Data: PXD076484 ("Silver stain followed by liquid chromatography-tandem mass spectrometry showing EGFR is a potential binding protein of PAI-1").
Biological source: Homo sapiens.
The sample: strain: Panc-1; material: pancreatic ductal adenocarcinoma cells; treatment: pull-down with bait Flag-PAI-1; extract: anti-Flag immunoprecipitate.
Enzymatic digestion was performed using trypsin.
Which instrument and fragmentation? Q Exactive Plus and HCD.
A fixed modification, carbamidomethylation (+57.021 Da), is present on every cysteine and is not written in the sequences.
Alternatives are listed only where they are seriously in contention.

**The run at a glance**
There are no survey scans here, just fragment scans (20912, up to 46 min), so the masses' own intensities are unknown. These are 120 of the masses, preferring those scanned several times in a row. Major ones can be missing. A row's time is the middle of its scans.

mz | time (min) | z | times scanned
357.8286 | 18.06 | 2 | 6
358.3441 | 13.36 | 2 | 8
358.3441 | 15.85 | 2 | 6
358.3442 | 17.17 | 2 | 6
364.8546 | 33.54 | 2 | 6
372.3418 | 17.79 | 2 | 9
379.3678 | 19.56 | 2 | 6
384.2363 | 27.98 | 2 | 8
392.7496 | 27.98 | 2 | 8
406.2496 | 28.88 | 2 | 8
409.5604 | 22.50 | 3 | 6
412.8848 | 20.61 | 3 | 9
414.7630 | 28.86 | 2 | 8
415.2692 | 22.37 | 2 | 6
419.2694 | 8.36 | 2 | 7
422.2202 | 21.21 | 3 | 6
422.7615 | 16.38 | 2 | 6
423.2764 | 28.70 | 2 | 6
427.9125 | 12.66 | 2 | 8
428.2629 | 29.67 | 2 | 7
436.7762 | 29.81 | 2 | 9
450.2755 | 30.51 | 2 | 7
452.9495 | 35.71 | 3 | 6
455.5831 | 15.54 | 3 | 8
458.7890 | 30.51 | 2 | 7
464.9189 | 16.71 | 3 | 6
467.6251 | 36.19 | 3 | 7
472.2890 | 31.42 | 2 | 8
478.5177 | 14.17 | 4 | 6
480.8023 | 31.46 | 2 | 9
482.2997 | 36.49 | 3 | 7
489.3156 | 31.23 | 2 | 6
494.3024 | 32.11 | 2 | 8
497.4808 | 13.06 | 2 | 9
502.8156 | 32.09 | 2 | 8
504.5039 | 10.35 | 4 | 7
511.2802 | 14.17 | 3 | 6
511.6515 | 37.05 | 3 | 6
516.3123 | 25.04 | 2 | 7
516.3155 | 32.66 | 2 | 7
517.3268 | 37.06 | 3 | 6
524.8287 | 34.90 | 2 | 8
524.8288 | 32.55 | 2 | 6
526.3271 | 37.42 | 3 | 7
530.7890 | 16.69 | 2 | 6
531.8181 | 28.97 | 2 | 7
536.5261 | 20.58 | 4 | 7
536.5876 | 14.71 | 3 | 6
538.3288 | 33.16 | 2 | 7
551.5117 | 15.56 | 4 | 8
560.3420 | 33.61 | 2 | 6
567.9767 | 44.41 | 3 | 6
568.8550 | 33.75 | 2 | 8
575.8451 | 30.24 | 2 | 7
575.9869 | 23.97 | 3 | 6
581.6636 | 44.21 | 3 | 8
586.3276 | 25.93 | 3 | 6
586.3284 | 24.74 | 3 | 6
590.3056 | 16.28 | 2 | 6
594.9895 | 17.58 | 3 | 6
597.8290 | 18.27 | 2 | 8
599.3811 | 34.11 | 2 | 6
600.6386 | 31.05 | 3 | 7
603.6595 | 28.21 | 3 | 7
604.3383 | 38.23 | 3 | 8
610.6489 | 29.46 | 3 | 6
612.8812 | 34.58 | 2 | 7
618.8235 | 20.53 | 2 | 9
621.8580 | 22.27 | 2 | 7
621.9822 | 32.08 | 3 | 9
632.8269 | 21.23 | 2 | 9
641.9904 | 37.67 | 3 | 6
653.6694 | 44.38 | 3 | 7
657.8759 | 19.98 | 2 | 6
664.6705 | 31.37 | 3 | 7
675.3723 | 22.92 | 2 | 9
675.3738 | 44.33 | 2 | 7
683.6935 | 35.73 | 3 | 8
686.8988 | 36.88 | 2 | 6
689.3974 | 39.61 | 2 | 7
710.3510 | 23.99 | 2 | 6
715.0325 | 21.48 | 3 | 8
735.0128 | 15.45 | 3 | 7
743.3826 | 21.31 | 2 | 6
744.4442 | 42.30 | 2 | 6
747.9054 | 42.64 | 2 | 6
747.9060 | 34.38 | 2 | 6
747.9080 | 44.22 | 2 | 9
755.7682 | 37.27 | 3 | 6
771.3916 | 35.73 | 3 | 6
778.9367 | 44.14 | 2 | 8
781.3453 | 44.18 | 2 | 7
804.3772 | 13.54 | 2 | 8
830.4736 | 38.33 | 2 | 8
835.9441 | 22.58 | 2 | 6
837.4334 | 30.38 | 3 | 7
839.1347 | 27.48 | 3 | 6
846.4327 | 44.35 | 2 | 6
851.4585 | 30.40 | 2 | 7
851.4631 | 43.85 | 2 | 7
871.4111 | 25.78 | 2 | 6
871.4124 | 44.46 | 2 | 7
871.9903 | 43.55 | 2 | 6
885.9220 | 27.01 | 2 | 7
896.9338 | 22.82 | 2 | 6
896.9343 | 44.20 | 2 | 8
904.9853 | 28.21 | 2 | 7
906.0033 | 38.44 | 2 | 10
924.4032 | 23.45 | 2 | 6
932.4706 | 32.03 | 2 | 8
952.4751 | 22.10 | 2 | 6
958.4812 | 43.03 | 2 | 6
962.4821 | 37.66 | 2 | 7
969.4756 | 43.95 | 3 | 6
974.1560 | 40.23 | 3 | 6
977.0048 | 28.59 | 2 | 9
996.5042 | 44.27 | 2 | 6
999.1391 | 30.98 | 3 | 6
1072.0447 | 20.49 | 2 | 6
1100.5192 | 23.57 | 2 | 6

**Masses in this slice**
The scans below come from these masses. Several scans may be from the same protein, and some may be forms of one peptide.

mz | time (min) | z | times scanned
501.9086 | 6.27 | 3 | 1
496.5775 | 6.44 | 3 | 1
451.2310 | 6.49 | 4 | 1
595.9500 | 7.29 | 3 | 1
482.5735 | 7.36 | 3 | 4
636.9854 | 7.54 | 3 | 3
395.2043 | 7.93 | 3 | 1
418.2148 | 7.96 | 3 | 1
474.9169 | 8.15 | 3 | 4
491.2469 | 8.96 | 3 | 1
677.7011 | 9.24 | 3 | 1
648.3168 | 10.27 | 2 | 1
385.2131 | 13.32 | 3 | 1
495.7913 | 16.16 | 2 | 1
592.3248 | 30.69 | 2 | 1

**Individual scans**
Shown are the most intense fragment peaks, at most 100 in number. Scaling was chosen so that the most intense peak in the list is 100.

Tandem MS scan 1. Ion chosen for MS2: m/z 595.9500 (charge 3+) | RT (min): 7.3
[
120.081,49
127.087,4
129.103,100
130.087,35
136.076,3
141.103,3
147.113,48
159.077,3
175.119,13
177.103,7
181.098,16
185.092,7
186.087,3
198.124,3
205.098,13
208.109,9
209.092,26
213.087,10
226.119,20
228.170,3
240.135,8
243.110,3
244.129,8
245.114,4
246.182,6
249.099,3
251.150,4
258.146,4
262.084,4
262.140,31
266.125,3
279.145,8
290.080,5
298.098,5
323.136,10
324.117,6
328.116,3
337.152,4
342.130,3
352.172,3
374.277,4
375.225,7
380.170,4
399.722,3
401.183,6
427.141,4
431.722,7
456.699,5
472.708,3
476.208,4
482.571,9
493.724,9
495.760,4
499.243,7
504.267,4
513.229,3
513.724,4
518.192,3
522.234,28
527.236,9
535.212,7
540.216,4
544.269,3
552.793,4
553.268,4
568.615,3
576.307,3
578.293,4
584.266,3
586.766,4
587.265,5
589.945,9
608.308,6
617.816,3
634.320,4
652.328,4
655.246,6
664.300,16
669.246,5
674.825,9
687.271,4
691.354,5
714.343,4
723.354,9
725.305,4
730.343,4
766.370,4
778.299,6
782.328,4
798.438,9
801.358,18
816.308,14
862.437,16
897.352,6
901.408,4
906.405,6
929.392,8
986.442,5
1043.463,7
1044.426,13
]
Proposed peptides:
#1 QPDPDENKPM[+15.9949]EDKVK (firm)
Source protein: Calpastatin (CAST, P20810)
Ions assigned: 147.11 (y1) | 246.18 (y2) | 374.28 (y3) | 862.44 (y7) | 431.72 (y7++) | 552.79 (y9++) | 674.83 (y11++) | 723.35 (y12++) | 482.57 (y12+++) | 226.12 (b2) | 129.10 (y1-H2O) | 130.09 (y1-NH3) | 228.17 (y2-H2O) | 798.44 (y7-CH4SO) | 399.72 (y7-CH4SO++) | 608.31 (y10-H2O++) | 691.35 (y12-CH4SO++) | 714.34 (y12-H2O++) | 208.11 (b2-H2O) | 209.09 (b2-NH3) | 323.14 (b3-H2O) | 324.12 (b3-NH3) | 535.21 (b5-H2O) | 778.30 (b7-H2O) | 906.41 (b8-H2O) | 198.12 (a2) | 589.95 (precursor-H2O+++) | 328.12 (DPD internal) | 342.13 (PDE internal) | 584.27 (PDENK internal)

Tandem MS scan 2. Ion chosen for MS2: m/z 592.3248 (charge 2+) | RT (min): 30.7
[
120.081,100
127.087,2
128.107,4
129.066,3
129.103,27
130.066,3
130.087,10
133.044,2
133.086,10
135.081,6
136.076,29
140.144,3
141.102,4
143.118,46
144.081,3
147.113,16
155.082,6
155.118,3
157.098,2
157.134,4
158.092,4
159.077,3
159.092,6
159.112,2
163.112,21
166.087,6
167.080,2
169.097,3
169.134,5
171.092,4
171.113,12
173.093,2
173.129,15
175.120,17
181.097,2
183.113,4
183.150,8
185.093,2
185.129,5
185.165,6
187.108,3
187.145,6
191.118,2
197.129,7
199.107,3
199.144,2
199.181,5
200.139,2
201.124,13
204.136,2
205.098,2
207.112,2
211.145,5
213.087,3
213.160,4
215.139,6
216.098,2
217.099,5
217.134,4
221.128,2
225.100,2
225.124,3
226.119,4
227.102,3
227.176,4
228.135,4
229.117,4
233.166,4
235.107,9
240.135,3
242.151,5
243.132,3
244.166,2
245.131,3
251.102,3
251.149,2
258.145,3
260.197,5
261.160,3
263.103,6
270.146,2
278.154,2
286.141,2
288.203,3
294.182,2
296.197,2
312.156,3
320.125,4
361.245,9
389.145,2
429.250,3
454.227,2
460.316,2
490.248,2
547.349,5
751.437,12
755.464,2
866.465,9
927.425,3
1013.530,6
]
Proposed peptides: unidentified

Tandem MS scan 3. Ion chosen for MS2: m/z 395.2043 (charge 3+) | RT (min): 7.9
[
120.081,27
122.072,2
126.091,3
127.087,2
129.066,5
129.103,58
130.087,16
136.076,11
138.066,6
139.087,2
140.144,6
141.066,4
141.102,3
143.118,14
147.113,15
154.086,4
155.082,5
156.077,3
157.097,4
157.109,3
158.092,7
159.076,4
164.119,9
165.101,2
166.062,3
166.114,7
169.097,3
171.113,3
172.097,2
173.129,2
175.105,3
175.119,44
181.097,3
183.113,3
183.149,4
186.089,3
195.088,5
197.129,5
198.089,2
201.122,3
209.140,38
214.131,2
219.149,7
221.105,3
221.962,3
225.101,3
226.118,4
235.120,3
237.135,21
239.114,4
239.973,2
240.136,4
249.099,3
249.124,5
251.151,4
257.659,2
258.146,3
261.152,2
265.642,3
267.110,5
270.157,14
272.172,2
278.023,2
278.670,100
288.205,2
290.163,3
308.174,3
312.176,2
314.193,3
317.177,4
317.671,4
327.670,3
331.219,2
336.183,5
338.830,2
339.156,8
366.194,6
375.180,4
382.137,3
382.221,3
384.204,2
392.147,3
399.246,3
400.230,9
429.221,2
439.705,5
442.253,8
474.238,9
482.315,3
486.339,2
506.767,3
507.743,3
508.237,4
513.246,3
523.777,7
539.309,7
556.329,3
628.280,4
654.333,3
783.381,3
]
Proposed peptides:
#1 HVFEDPQRR (firm)
Source protein: Retrotransposon-derived protein PEG10 (PEG10, Q86TG7)
Ions assigned: 175.12 (y1) | 331.22 (y2) | 166.11 (y2++) | 556.33 (y4) | 278.67 (y4++) | 336.18 (y5++) | 474.24 (y7++) | 523.78 (y8++) | 237.14 (b2) | 384.20 (b3) | 513.25 (b4) | 628.28 (b5) | 157.11 (y1-H2O) | 158.09 (y1-NH3) | 314.19 (y2-NH3) | 442.25 (y3-NH3) | 539.31 (y4-NH3) | 270.16 (y4-NH3++) | 654.33 (y5-NH3) | 327.67 (y5-NH3++) | 783.38 (y6-NH3) | 366.19 (b3-H2O) | 209.14 (a2) | 226.12 (PQ internal) | 382.22 (PQR internal) | 392.15 (FED internal) | 120.08 (F immonium)

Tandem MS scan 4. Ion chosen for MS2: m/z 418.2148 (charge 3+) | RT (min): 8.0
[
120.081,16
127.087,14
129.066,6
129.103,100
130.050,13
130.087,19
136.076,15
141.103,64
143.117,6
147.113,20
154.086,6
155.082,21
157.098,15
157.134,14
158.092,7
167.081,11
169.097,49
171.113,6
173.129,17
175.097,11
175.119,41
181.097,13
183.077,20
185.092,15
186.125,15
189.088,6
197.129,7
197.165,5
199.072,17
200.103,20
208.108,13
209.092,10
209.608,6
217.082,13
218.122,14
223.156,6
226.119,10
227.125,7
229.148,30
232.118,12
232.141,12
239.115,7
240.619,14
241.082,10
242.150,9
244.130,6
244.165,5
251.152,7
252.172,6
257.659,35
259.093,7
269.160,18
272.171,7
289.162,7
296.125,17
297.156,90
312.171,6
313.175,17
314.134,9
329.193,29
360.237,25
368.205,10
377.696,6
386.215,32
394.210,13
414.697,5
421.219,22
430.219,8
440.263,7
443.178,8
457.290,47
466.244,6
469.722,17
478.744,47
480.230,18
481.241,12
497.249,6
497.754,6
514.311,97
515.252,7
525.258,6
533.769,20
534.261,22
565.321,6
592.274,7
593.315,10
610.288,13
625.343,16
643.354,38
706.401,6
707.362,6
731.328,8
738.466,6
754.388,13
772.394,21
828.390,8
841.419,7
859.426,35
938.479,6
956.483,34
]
Proposed peptides:
#1 PAQPSEEGPGRK (firm)
Source protein: Eukaryotic translation initiation factor 4B (EIF4B, P23588)
Ions assigned: 147.11 (y1) | 360.24 (y3) | 457.29 (y4) | 229.15 (y4++) | 514.31 (y5) | 257.66 (y5++) | 643.35 (y6) | 772.39 (y7) | 859.43 (y8) | 430.22 (y8++) | 956.48 (y9) | 478.74 (y9++) | 169.10 (b2) | 297.16 (b3) | 394.21 (b4) | 481.24 (b5) | 610.29 (b6) | 129.10 (y1-H2O) | 130.09 (y1-NH3) | 440.26 (y4-NH3) | 625.34 (y6-H2O) | 313.18 (y6-H2O++) | 754.39 (y7-H2O) | 377.70 (y7-H2O++) | 841.42 (y8-H2O) | 938.48 (y9-H2O) | 533.77 (y10-H2O++) | 534.26 (y10-NH3++) | 592.27 (b6-H2O) | 141.10 (a2) | 269.16 (a3) | 127.09 (GP-CO internal) | 155.08 (GP internal) | 157.10 (PS-CO internal) | 167.08 (PS-H2O internal) | 185.09 (PS internal) | 189.09 (SE-CO internal) | 199.07 (SE-H2O internal) | 200.10 (AQ internal) | 217.08 (SE internal) | 226.12 (QP internal) | 241.08 (EE-H2O internal) | 259.09 (EE internal) | 296.13 (PSE-H2O internal) | 314.13 (PSE internal) | 368.21 (GPGR internal) | 443.18 (PSEE internal)

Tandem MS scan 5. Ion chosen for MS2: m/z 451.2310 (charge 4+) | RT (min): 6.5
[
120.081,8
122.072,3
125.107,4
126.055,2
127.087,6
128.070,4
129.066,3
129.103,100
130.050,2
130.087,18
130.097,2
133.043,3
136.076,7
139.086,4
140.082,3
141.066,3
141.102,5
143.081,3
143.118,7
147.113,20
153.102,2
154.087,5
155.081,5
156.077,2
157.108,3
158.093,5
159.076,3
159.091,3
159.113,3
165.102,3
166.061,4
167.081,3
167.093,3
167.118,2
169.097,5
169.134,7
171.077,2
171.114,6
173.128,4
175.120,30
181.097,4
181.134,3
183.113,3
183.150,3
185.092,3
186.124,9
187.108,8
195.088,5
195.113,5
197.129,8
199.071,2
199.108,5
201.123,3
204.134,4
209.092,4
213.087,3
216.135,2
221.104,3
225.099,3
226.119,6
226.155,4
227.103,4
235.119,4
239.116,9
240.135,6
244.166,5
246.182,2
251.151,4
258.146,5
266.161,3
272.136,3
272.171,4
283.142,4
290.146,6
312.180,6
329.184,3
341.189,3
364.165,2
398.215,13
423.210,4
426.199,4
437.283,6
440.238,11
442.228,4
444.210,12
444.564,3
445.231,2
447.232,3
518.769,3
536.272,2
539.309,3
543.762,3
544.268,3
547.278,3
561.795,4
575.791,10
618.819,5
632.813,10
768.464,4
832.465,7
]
Proposed peptides:
#1 KEADPEDGKPVM[+15.9949]DKVK (fair)
Source protein: Calpastatin (CAST, P20810), if the peptide is right
Ions assigned: 147.11 (y1) | 246.18 (y2) | 832.47 (y7) | 258.15 (b2) | 329.18 (b3) | 444.21 (b4) | 129.10 (y1-H2O) | 130.09 (y1-NH3) | 768.46 (y7-CH4SO) | 240.14 (b2-H2O) | 426.20 (b4-H2O)

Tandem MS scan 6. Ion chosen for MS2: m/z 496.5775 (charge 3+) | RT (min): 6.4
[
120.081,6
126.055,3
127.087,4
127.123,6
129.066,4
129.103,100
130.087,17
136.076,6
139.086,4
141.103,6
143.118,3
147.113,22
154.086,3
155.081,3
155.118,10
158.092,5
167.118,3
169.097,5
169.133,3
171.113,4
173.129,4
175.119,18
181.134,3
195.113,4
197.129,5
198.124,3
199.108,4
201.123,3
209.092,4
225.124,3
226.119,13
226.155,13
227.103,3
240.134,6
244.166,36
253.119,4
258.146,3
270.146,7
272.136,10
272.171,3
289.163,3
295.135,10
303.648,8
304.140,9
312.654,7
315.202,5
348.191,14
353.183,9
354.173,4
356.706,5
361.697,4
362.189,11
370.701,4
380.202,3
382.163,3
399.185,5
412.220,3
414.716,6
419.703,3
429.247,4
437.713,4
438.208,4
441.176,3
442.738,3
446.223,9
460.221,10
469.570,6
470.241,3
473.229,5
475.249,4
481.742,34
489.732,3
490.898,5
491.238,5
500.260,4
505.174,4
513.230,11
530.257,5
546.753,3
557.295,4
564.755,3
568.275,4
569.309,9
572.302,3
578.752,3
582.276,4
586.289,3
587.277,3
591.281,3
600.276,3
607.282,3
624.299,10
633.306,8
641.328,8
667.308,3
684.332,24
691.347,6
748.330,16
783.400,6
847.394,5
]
Proposed peptides:
#1 [+26.0157]-KDENKVDGM[+15.9949]NAPK (good)
Source protein: Eukaryotic translation initiation factor 4B (EIF4B, P23588)
Ions assigned: 147.11 (y1) | 244.17 (y2) | 315.20 (y3) | 429.25 (y4) | 633.31 (y6) | 748.33 (y7) | 847.39 (y8) | 667.31 (y12++) | 155.12 (b1) | 270.15 (b2) | 399.19 (b3) | 513.23 (b4) | 641.33 (b5) | 370.70 (b6++) | 129.10 (y1-H2O) | 130.09 (y1-NH3) | 226.16 (y2-H2O) | 412.22 (y4-NH3) | 569.31 (y6-CH4SO) | 684.33 (y7-CH4SO) | 783.40 (y8-CH4SO) | 253.12 (b2-NH3) | 382.16 (b3-NH3) | 624.30 (b5-NH3) | 312.65 (b5-NH3++) | 361.70 (b6-H2O++) | 362.19 (b6-NH3++) | 419.70 (b7-NH3++) | 578.75 (b10-NH3++) | 127.12 (a1) | 490.90 (precursor-NH3+++)

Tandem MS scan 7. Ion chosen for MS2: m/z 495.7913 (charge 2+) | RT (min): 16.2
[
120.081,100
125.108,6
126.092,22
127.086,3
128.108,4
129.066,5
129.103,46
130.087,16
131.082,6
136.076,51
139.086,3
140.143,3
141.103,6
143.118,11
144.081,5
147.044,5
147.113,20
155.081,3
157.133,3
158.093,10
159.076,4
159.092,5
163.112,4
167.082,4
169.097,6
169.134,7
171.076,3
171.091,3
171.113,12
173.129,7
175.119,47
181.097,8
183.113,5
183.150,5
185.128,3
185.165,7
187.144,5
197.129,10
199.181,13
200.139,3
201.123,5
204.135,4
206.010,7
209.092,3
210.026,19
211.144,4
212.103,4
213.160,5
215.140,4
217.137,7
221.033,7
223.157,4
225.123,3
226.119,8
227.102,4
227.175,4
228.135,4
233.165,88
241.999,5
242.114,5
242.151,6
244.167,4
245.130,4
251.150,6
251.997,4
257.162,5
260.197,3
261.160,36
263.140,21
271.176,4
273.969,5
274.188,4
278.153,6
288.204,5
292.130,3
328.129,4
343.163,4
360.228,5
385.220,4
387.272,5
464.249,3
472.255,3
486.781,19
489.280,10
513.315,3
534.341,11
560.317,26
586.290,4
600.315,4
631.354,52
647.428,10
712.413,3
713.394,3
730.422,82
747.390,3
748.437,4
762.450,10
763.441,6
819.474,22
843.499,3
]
Proposed peptides:
#1 FIVAASNLR (firm)
Source protein: Ubiquitin-like modifier-activating enzyme 1 (UBA1, P22314)
Ions assigned: 175.12 (y1) | 288.20 (y2) | 489.28 (y4) | 560.32 (y5) | 631.35 (y6) | 730.42 (y7) | 843.50 (y8) | 261.16 (b2) | 360.23 (b3) | 158.09 (y1-NH3) | 271.18 (y2-NH3) | 385.22 (y3-NH3) | 472.26 (y4-NH3) | 712.41 (y7-H2O) | 713.39 (y7-NH3) | 233.17 (a2) | 486.78 (precursor-H2O++) | 131.08 (AS-CO internal) | 143.12 (VA-CO internal) | 159.08 (AS internal) | 171.11 (VA internal) | 185.17 (IV-CO internal) | 200.14 (NL-CO internal) | 213.16 (IV internal) | 228.14 (NL internal) | 242.15 (VAA internal) | 120.08 (F immonium)

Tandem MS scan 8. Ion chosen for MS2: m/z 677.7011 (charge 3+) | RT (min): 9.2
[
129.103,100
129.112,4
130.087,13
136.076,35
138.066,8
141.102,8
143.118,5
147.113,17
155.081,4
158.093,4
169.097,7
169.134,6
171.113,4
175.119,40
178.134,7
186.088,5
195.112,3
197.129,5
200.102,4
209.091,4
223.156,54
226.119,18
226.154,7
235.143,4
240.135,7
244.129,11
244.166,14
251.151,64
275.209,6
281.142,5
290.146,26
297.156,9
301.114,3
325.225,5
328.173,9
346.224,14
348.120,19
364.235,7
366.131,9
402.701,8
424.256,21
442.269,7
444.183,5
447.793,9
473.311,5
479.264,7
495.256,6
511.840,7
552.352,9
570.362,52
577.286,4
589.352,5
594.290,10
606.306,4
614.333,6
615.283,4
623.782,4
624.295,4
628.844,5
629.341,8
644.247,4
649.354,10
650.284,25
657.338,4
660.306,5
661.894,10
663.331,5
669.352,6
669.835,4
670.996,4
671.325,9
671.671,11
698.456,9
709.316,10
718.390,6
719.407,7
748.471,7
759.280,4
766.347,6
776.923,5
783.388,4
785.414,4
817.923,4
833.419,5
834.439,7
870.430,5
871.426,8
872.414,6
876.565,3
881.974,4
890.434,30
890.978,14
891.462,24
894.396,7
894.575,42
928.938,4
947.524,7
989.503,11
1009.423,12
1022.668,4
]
Proposed peptides:
#1 HLLDDN[+0.9840]GQDKPVKPPTKK (firm)
Source protein: Calpastatin (CAST, P20810)
Ions assigned: 147.11 (y1) | 275.21 (y2) | 473.31 (y4) | 570.36 (y5) | 698.46 (y6) | 894.58 (y8) | 447.79 (y8++) | 1022.67 (y9) | 511.84 (y9++) | 661.89 (y12++) | 719.41 (y13++) | 776.92 (y14++) | 834.44 (y15++) | 890.98 (y16++) | 947.52 (y17++) | 251.15 (b2) | 364.24 (b3) | 479.26 (b4) | 240.14 (b4++) | 594.29 (b5) | 709.32 (b6) | 894.40 (b8) | 1009.42 (b9) | 129.10 (y1-H2O) | 130.09 (y1-NH3) | 552.35 (y5-H2O) | 876.57 (y8-H2O) | 881.97 (y16-H2O++) | 346.22 (b3-H2O) | 870.43 (b16-NH3++) | 223.16 (a2) | 301.11 (N[+0.9840]GQ internal) | 325.23 (KPV internal) | 424.26 (KPPT internal)

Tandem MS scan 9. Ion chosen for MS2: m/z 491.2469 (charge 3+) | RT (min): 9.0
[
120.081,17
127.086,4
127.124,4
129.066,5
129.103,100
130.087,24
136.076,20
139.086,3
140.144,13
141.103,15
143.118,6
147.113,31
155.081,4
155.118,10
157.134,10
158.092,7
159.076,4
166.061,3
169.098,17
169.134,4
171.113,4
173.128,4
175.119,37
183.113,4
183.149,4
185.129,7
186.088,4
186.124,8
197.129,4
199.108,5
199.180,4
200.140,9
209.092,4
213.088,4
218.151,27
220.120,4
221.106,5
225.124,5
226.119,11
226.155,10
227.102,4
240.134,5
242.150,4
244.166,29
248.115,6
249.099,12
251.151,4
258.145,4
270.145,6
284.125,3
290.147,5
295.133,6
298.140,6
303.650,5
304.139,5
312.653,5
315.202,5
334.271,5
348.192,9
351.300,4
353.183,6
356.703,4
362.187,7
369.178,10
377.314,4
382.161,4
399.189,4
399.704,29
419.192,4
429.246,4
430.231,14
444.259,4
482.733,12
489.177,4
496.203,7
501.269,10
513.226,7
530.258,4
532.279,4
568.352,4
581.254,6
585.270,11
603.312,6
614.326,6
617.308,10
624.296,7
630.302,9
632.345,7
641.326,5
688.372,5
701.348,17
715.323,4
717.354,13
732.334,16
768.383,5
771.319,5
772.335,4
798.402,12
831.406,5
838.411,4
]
Compared with scan 6, this peptide measures about 15.99 Da lighter. Shared peaks include scan 6's b2, b3, b4, b5, y1, y2, y3 and y4. Moved by the same mass: scan 6's y6 to 617.31, y7 to 732.33, y8 to 831.41.
Proposed peptides:
#1 [+26.0157]-KDENKVDGMNAPK (good)
Source protein: Eukaryotic translation initiation factor 4B (EIF4B, P23588)
Ions assigned: 147.11 (y1) | 244.17 (y2) | 315.20 (y3) | 429.25 (y4) | 617.31 (y6) | 732.33 (y7) | 831.41 (y8) | 155.12 (b1) | 270.15 (b2) | 399.19 (b3) | 513.23 (b4) | 641.33 (b5) | 129.10 (y1-H2O) | 130.09 (y1-NH3) | 226.16 (y2-H2O) | 382.16 (b3-NH3) | 496.20 (b4-NH3) | 248.12 (b4-H2O++) | 624.30 (b5-NH3) | 312.65 (b5-NH3++) | 362.19 (b6-NH3++) | 127.12 (a1) | 242.15 (a2)

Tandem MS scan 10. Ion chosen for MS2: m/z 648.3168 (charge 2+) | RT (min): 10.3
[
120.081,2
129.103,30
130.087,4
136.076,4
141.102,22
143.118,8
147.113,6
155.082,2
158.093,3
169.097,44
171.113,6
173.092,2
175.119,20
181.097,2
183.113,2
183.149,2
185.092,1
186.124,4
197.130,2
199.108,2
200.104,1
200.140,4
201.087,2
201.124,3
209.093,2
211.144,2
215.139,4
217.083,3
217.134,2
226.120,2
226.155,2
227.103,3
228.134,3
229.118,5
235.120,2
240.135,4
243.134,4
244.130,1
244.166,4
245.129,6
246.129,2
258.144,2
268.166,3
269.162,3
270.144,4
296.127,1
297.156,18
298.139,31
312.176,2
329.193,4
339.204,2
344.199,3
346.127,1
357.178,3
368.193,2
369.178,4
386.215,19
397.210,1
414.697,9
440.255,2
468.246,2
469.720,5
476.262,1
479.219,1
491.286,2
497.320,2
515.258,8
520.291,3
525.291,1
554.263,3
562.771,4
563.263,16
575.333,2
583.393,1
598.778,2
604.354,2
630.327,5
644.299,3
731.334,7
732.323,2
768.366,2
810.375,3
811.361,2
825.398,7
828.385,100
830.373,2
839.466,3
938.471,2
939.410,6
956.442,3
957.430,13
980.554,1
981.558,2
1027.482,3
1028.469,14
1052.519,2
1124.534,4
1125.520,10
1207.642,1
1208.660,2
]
Proposed peptides:
#1 VAPAQ[+0.9840]PSEEGPGR (firm)
Source protein: Eukaryotic translation initiation factor 4B (EIF4B, P23588)
Ions assigned: 175.12 (y1) | 329.19 (y3) | 386.22 (y4) | 515.26 (y5) | 644.30 (y6) | 731.33 (y7) | 828.39 (y8) | 414.70 (y8++) | 957.43 (y9) | 479.22 (y9++) | 1028.47 (y10) | 1125.52 (y11) | 563.26 (y11++) | 598.78 (y12++) | 171.11 (b2) | 268.17 (b3) | 339.20 (b4) | 468.25 (b5) | 158.09 (y1-NH3) | 810.38 (y8-H2O) | 811.36 (y8-NH3) | 939.41 (y9-H2O) | 554.26 (y11-H2O++) | 143.12 (a2) | 141.10 (AP-CO internal) | 155.08 (GP internal) | 169.10 (AP internal) | 173.09 (AQ[+0.9840]-CO internal) | 185.09 (PS internal) | 199.11 (Q[+0.9840]P-CO internal) | 201.09 (AQ[+0.9840] internal) | 217.08 (SE internal) | 227.10 (Q[+0.9840]P internal) | 240.14 (APA internal) | 298.14 (PAQ[+0.9840] internal) | 346.13 (SEE internal) | 369.18 (APAQ[+0.9840] internal)

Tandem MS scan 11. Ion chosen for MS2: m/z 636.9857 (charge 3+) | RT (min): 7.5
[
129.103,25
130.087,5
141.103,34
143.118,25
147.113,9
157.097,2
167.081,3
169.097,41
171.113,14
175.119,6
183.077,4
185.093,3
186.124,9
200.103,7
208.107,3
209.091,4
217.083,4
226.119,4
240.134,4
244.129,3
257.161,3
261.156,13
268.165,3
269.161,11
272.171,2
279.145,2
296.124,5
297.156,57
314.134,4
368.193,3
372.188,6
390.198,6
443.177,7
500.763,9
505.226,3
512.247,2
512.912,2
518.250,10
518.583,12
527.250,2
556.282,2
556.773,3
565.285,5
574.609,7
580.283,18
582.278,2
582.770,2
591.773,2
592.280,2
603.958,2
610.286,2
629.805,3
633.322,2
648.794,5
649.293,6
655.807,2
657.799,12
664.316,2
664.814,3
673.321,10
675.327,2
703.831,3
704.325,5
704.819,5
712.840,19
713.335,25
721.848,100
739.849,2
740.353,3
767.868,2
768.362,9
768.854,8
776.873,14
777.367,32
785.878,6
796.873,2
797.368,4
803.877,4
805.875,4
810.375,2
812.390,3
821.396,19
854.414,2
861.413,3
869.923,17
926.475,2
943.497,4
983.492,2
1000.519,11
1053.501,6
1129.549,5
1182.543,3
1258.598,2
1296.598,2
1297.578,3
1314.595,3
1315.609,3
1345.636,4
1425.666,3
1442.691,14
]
Against scan 10, this peptide measures about 613.32 Da heavier. Recurring here: scan 10's b2 and b3. Shifted by that mass, divided by the ion's charge: scan 10's y9++ to 785.88 (y14++ here), y11++ to 869.92 (y16++ here).
Proposed peptides:
#1 VAPAQPSEEGPGRKDENK (firm)
Source protein: Eukaryotic translation initiation factor 4B (EIF4B, P23588)
Ions assigned: 147.11 (y1) | 261.16 (y2) | 390.20 (y3) | 505.23 (y4) | 633.32 (y5) | 943.50 (y8) | 1000.52 (y9) | 500.76 (y9++) | 565.29 (y10++) | 1258.60 (y11) | 629.81 (y11++) | 1345.64 (y12) | 673.32 (y12++) | 1442.69 (y13) | 721.85 (y13++) | 785.88 (y14++) | 821.40 (y15++) | 869.92 (y16++) | 580.28 (y16+++) | 171.11 (b2) | 268.17 (b3) | 129.10 (y1-H2O) | 130.09 (y1-NH3) | 244.13 (y2-NH3) | 372.19 (y3-H2O) | 926.48 (y8-NH3) | 983.49 (y9-NH3) | 556.28 (y10-H2O++) | 556.77 (y10-NH3++) | 664.32 (y12-H2O++) | 664.81 (y12-NH3++) | 1425.67 (y13-NH3) | 712.84 (y13-H2O++) | 713.34 (y13-NH3++) | 776.87 (y14-H2O++) | 777.37 (y14-NH3++) | 812.39 (y15-H2O++) | 861.41 (y16-NH3++) | 143.12 (a2) | 141.10 (AP-CO internal) | 157.10 (PS-CO internal) | 167.08 (PS-H2O internal) | 169.10 (AP internal) | 185.09 (PS internal) | 200.10 (AQ internal) | 217.08 (SE internal) | 226.12 (QP internal) | 240.13 (APA internal) | 296.12 (PSE-H2O internal) | 297.16 (PAQ internal) | 314.13 (PSE internal) | 368.19 (APAQ internal) | 443.18 (PSEE internal) | 610.29 (PAQPSE internal)

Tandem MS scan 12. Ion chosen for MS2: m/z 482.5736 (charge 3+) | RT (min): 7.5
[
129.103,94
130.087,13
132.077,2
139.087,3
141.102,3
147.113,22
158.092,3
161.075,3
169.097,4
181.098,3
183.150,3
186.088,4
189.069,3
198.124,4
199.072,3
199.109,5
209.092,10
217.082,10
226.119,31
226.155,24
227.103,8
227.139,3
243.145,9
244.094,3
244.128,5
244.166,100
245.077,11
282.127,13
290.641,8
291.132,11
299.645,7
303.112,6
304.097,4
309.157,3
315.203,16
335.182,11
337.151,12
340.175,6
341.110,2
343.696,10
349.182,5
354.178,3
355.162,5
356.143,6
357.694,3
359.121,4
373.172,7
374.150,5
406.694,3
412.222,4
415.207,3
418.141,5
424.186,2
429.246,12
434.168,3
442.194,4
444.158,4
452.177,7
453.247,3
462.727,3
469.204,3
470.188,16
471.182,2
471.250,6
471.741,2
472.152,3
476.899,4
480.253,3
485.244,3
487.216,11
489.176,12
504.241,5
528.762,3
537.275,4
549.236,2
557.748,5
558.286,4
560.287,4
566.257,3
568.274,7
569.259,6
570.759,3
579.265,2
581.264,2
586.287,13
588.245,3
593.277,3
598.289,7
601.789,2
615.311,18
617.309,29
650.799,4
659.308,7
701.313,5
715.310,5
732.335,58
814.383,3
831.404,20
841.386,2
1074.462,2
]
Compared with scan 9, this peptide measures about 26.02 Da lighter. The peaks in common include that scan's y1, y2, y3, y4, y6, y7 and y8. Moved by the same mass: scan 9's b2 to 244.13, b3 to 373.17, b4 to 487.22, b5 to 615.31.
Proposed peptides:
#1 KDENKVDGMNAPK (firm)
Source protein: Eukaryotic translation initiation factor 4B (EIF4B, P23588)
Ions assigned: 147.11 (y1) | 244.17 (y2) | 315.20 (y3) | 429.25 (y4) | 560.29 (y5) | 617.31 (y6) | 309.16 (y6++) | 732.34 (y7) | 831.40 (y8) | 480.25 (y9++) | 537.28 (y10++) | 659.31 (y12++) | 244.13 (b2) | 373.17 (b3) | 487.22 (b4) | 615.31 (b5) | 357.69 (b6++) | 415.21 (b7++) | 566.26 (b10++) | 129.10 (y1-H2O) | 130.09 (y1-NH3) | 226.16 (y2-H2O) | 227.14 (y2-NH3) | 412.22 (y4-NH3) | 715.31 (y7-NH3) | 814.38 (y8-NH3) | 471.25 (y9-H2O++) | 471.74 (y9-NH3++) | 528.76 (y10-NH3++) | 593.28 (y11-NH3++) | 650.80 (y12-NH3++) | 226.12 (b2-H2O) | 227.10 (b2-NH3) | 355.16 (b3-H2O) | 356.14 (b3-NH3) | 469.20 (b4-H2O) | 470.19 (b4-NH3) | 598.29 (b5-NH3) | 299.65 (b5-NH3++) | 349.18 (b6-NH3++) | 406.69 (b7-NH3++) | 557.75 (b10-NH3++) | 476.90 (precursor-NH3+++) | 141.10 (AP-CO internal) | 158.09 (NA-CO internal) | 161.08 (GM-CO internal) | 169.10 (AP internal) | 186.09 (NA internal) | 189.07 (GM internal) | 217.08 (DE-CO internal) | 243.15 (NK internal) | 244.09 (EN internal) | 245.08 (DE internal) | 303.11 (GMN internal) | 304.10 (DGM internal) | 341.11 (DEN-H2O internal) | 359.12 (DEN internal) | 374.15 (GMNA internal) | 418.14 (DGMN internal)

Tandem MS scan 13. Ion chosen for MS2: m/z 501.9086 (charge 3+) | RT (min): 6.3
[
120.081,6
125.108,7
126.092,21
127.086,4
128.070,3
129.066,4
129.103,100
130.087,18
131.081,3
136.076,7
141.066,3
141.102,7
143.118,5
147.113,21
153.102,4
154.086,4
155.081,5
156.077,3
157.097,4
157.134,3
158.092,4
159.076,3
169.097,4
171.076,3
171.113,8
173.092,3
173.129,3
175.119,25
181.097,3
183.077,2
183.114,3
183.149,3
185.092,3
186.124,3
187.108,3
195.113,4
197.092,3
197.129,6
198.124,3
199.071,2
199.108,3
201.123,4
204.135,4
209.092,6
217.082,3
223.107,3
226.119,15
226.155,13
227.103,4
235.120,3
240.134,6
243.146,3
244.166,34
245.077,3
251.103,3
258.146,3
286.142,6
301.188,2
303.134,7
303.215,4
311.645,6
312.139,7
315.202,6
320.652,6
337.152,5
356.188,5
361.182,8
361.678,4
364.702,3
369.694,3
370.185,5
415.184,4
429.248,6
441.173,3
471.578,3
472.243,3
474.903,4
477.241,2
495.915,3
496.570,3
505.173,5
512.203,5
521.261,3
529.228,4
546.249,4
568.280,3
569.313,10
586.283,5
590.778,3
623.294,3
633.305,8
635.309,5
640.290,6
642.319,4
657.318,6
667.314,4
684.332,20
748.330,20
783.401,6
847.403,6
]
Relative to scan 6, this peptide measures about 15.99 Da heavier. Recurring here: that scan's y1, y2, y3, y4, y6, y7, y8 and y12++. Shifted by that mass: scan 6's b1 to 171.11, b2 to 286.14, b3 to 415.18, b4 to 529.23, b5 to 657.32.
Proposed peptides:
#1 [+42.0106]-KDENKVDGM[+15.9949]NAPK (good)
Source protein: Eukaryotic translation initiation factor 4B (EIF4B, P23588)
Ions assigned: 147.11 (y1) | 244.17 (y2) | 315.20 (y3) | 429.25 (y4) | 633.31 (y6) | 748.33 (y7) | 847.40 (y8) | 667.31 (y12++) | 171.11 (b1) | 286.14 (b2) | 415.18 (b3) | 529.23 (b4) | 657.32 (b5) | 129.10 (y1-H2O) | 130.09 (y1-NH3) | 226.16 (y2-H2O) | 684.33 (y7-CH4SO) | 783.40 (y8-CH4SO) | 635.31 (y12-CH4SO++) | 512.20 (b4-NH3) | 640.29 (b5-NH3) | 320.65 (b5-NH3++) | 369.69 (b6-H2O++) | 370.19 (b6-NH3++) | 143.12 (a1) | 258.15 (a2)

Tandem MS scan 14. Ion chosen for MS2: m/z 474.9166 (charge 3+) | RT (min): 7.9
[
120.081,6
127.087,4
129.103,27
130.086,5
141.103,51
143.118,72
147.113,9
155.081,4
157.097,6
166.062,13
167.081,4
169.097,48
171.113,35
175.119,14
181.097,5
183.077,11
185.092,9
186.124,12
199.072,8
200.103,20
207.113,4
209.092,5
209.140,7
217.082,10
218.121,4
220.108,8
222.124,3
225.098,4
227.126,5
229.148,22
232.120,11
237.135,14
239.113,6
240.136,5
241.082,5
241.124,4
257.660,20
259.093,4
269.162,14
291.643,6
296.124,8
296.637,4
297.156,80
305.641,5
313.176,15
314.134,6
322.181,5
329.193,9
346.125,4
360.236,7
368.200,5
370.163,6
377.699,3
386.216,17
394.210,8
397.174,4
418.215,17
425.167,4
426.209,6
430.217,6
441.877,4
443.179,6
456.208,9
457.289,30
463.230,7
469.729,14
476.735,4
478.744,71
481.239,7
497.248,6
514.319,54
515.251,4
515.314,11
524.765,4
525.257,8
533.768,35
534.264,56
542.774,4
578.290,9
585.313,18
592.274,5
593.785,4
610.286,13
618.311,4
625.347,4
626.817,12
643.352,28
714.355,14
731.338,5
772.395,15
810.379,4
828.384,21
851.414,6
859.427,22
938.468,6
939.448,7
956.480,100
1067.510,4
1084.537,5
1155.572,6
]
Against scan 4, the neutral mass is about 170.11 Da heavier. Recurring here: scan 4's y4++, y5++, y6, y7, y8, y8++, y9 and y9++.
Proposed peptides:
#1 VAPAQPSEEGPGRK (firm)
Source protein: Eukaryotic translation initiation factor 4B (EIF4B, P23588)
Ions assigned: 147.11 (y1) | 360.24 (y3) | 457.29 (y4) | 229.15 (y4++) | 257.66 (y5++) | 643.35 (y6) | 322.18 (y6++) | 772.40 (y7) | 859.43 (y8) | 430.22 (y8++) | 956.48 (y9) | 478.74 (y9++) | 1084.54 (y10) | 542.77 (y10++) | 1155.57 (y11) | 578.29 (y11++) | 626.82 (y12++) | 418.22 (y12+++) | 171.11 (b2) | 129.10 (y1-H2O) | 130.09 (y1-NH3) | 625.35 (y6-H2O) | 313.18 (y6-H2O++) | 377.70 (y7-H2O++) | 938.47 (y9-H2O) | 939.45 (y9-NH3) | 1067.51 (y10-NH3) | 533.77 (y10-H2O++) | 534.26 (y10-NH3++) | 618.31 (y12-NH3++) | 143.12 (a2) | 127.09 (GP-CO internal) | 141.10 (AP-CO internal) | 155.08 (GP internal) | 157.10 (PS-CO internal) | 167.08 (PS-H2O internal) | 169.10 (AP internal) | 185.09 (PS internal) | 199.07 (SE-H2O internal) | 200.10 (AQ internal) | 217.08 (SE internal) | 240.14 (APA internal) | 241.08 (EE-H2O internal) | 259.09 (EE internal) | 296.12 (PSE-H2O internal) | 297.16 (PAQ internal) | 314.13 (PSE internal) | 346.13 (SEE internal) | 394.21 (PAQP internal) | 443.18 (PSEE internal) | 481.24 (PAQPS internal) | 610.29 (PAQPSE internal)

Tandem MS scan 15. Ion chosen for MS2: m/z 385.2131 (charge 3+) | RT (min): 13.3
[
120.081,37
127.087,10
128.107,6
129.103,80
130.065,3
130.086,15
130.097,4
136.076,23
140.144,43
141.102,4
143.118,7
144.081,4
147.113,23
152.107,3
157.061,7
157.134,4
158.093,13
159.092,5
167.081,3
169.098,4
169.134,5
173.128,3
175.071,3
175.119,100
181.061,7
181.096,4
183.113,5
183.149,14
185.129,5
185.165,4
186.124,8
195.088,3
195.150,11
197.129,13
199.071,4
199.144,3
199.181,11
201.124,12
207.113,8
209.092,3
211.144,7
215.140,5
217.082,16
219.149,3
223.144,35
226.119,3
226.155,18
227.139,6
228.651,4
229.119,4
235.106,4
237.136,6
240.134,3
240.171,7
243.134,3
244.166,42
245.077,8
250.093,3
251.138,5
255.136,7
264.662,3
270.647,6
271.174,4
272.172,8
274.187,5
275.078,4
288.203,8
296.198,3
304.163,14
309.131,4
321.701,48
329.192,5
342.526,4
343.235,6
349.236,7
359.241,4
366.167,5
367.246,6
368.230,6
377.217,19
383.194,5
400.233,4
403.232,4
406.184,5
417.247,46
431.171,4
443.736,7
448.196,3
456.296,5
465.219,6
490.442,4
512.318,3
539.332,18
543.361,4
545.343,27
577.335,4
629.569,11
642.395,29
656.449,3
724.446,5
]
Proposed peptides:
#1 [+26.0157]-QLDEPKLER (fair)
Source protein: Eukaryotic translation initiation factor 4B (EIF4B, P23588), if the peptide is right
Ions assigned: 175.12 (y1) | 304.16 (y2) | 417.25 (y3) | 545.34 (y4) | 642.40 (y5) | 321.70 (y5++) | 443.74 (y7++) | 383.19 (b3) | 158.09 (y1-NH3) | 264.66 (y4-NH3++) | 377.22 (y6-H2O++) | 251.14 (b2-NH3) | 366.17 (b3-NH3) | 127.09 (a1) | 240.17 (a2)

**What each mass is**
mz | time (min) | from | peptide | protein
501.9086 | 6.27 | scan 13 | [+42.0106]-KDENKVDGM[+15.9949]NAPK | EIF4B
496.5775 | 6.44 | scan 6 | [+26.0157]-KDENKVDGM[+15.9949]NAPK | EIF4B
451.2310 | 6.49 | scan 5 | KEADPEDGKPVM[+15.9949]DKVK (uncertain) | CAST, if the peptide is right
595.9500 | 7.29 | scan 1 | QPDPDENKPM[+15.9949]EDKVK | CAST
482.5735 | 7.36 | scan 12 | KDENKVDGMNAPK | EIF4B
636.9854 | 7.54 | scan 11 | VAPAQPSEEGPGRKDENK | EIF4B
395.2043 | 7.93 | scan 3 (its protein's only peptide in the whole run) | HVFEDPQRR | PEG10 (rests on one peptide)
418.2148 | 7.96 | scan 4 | PAQPSEEGPGRK | EIF4B
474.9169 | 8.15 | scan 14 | VAPAQPSEEGPGRK | EIF4B
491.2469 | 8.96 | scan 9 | [+26.0157]-KDENKVDGMNAPK | EIF4B
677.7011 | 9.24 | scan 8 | HLLDDN[+0.9840]GQDKPVKPPTKK | CAST
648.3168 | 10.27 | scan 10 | VAPAQ[+0.9840]PSEEGPGR | EIF4B
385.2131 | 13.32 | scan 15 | [+26.0157]-QLDEPKLER (uncertain) | EIF4B, if the peptide is right
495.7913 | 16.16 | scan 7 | FIVAASNLR | UBA1
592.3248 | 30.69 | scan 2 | not assigned | -

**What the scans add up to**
- Scans 1 and 8: 2 peptides of Calpastatin (CAST, P20810). These scans cover residues 582-596 and 620-637 of its 708 residues. Scan 5 may belong here too.
- Scans 4, 6, 9, 10, 11, 12, 13 and 14: 5 peptides of Eukaryotic translation initiation factor 4B (EIF4B, P23588). These scans cover residues 512-537 of its 611 residues. Scan 15 may belong here too.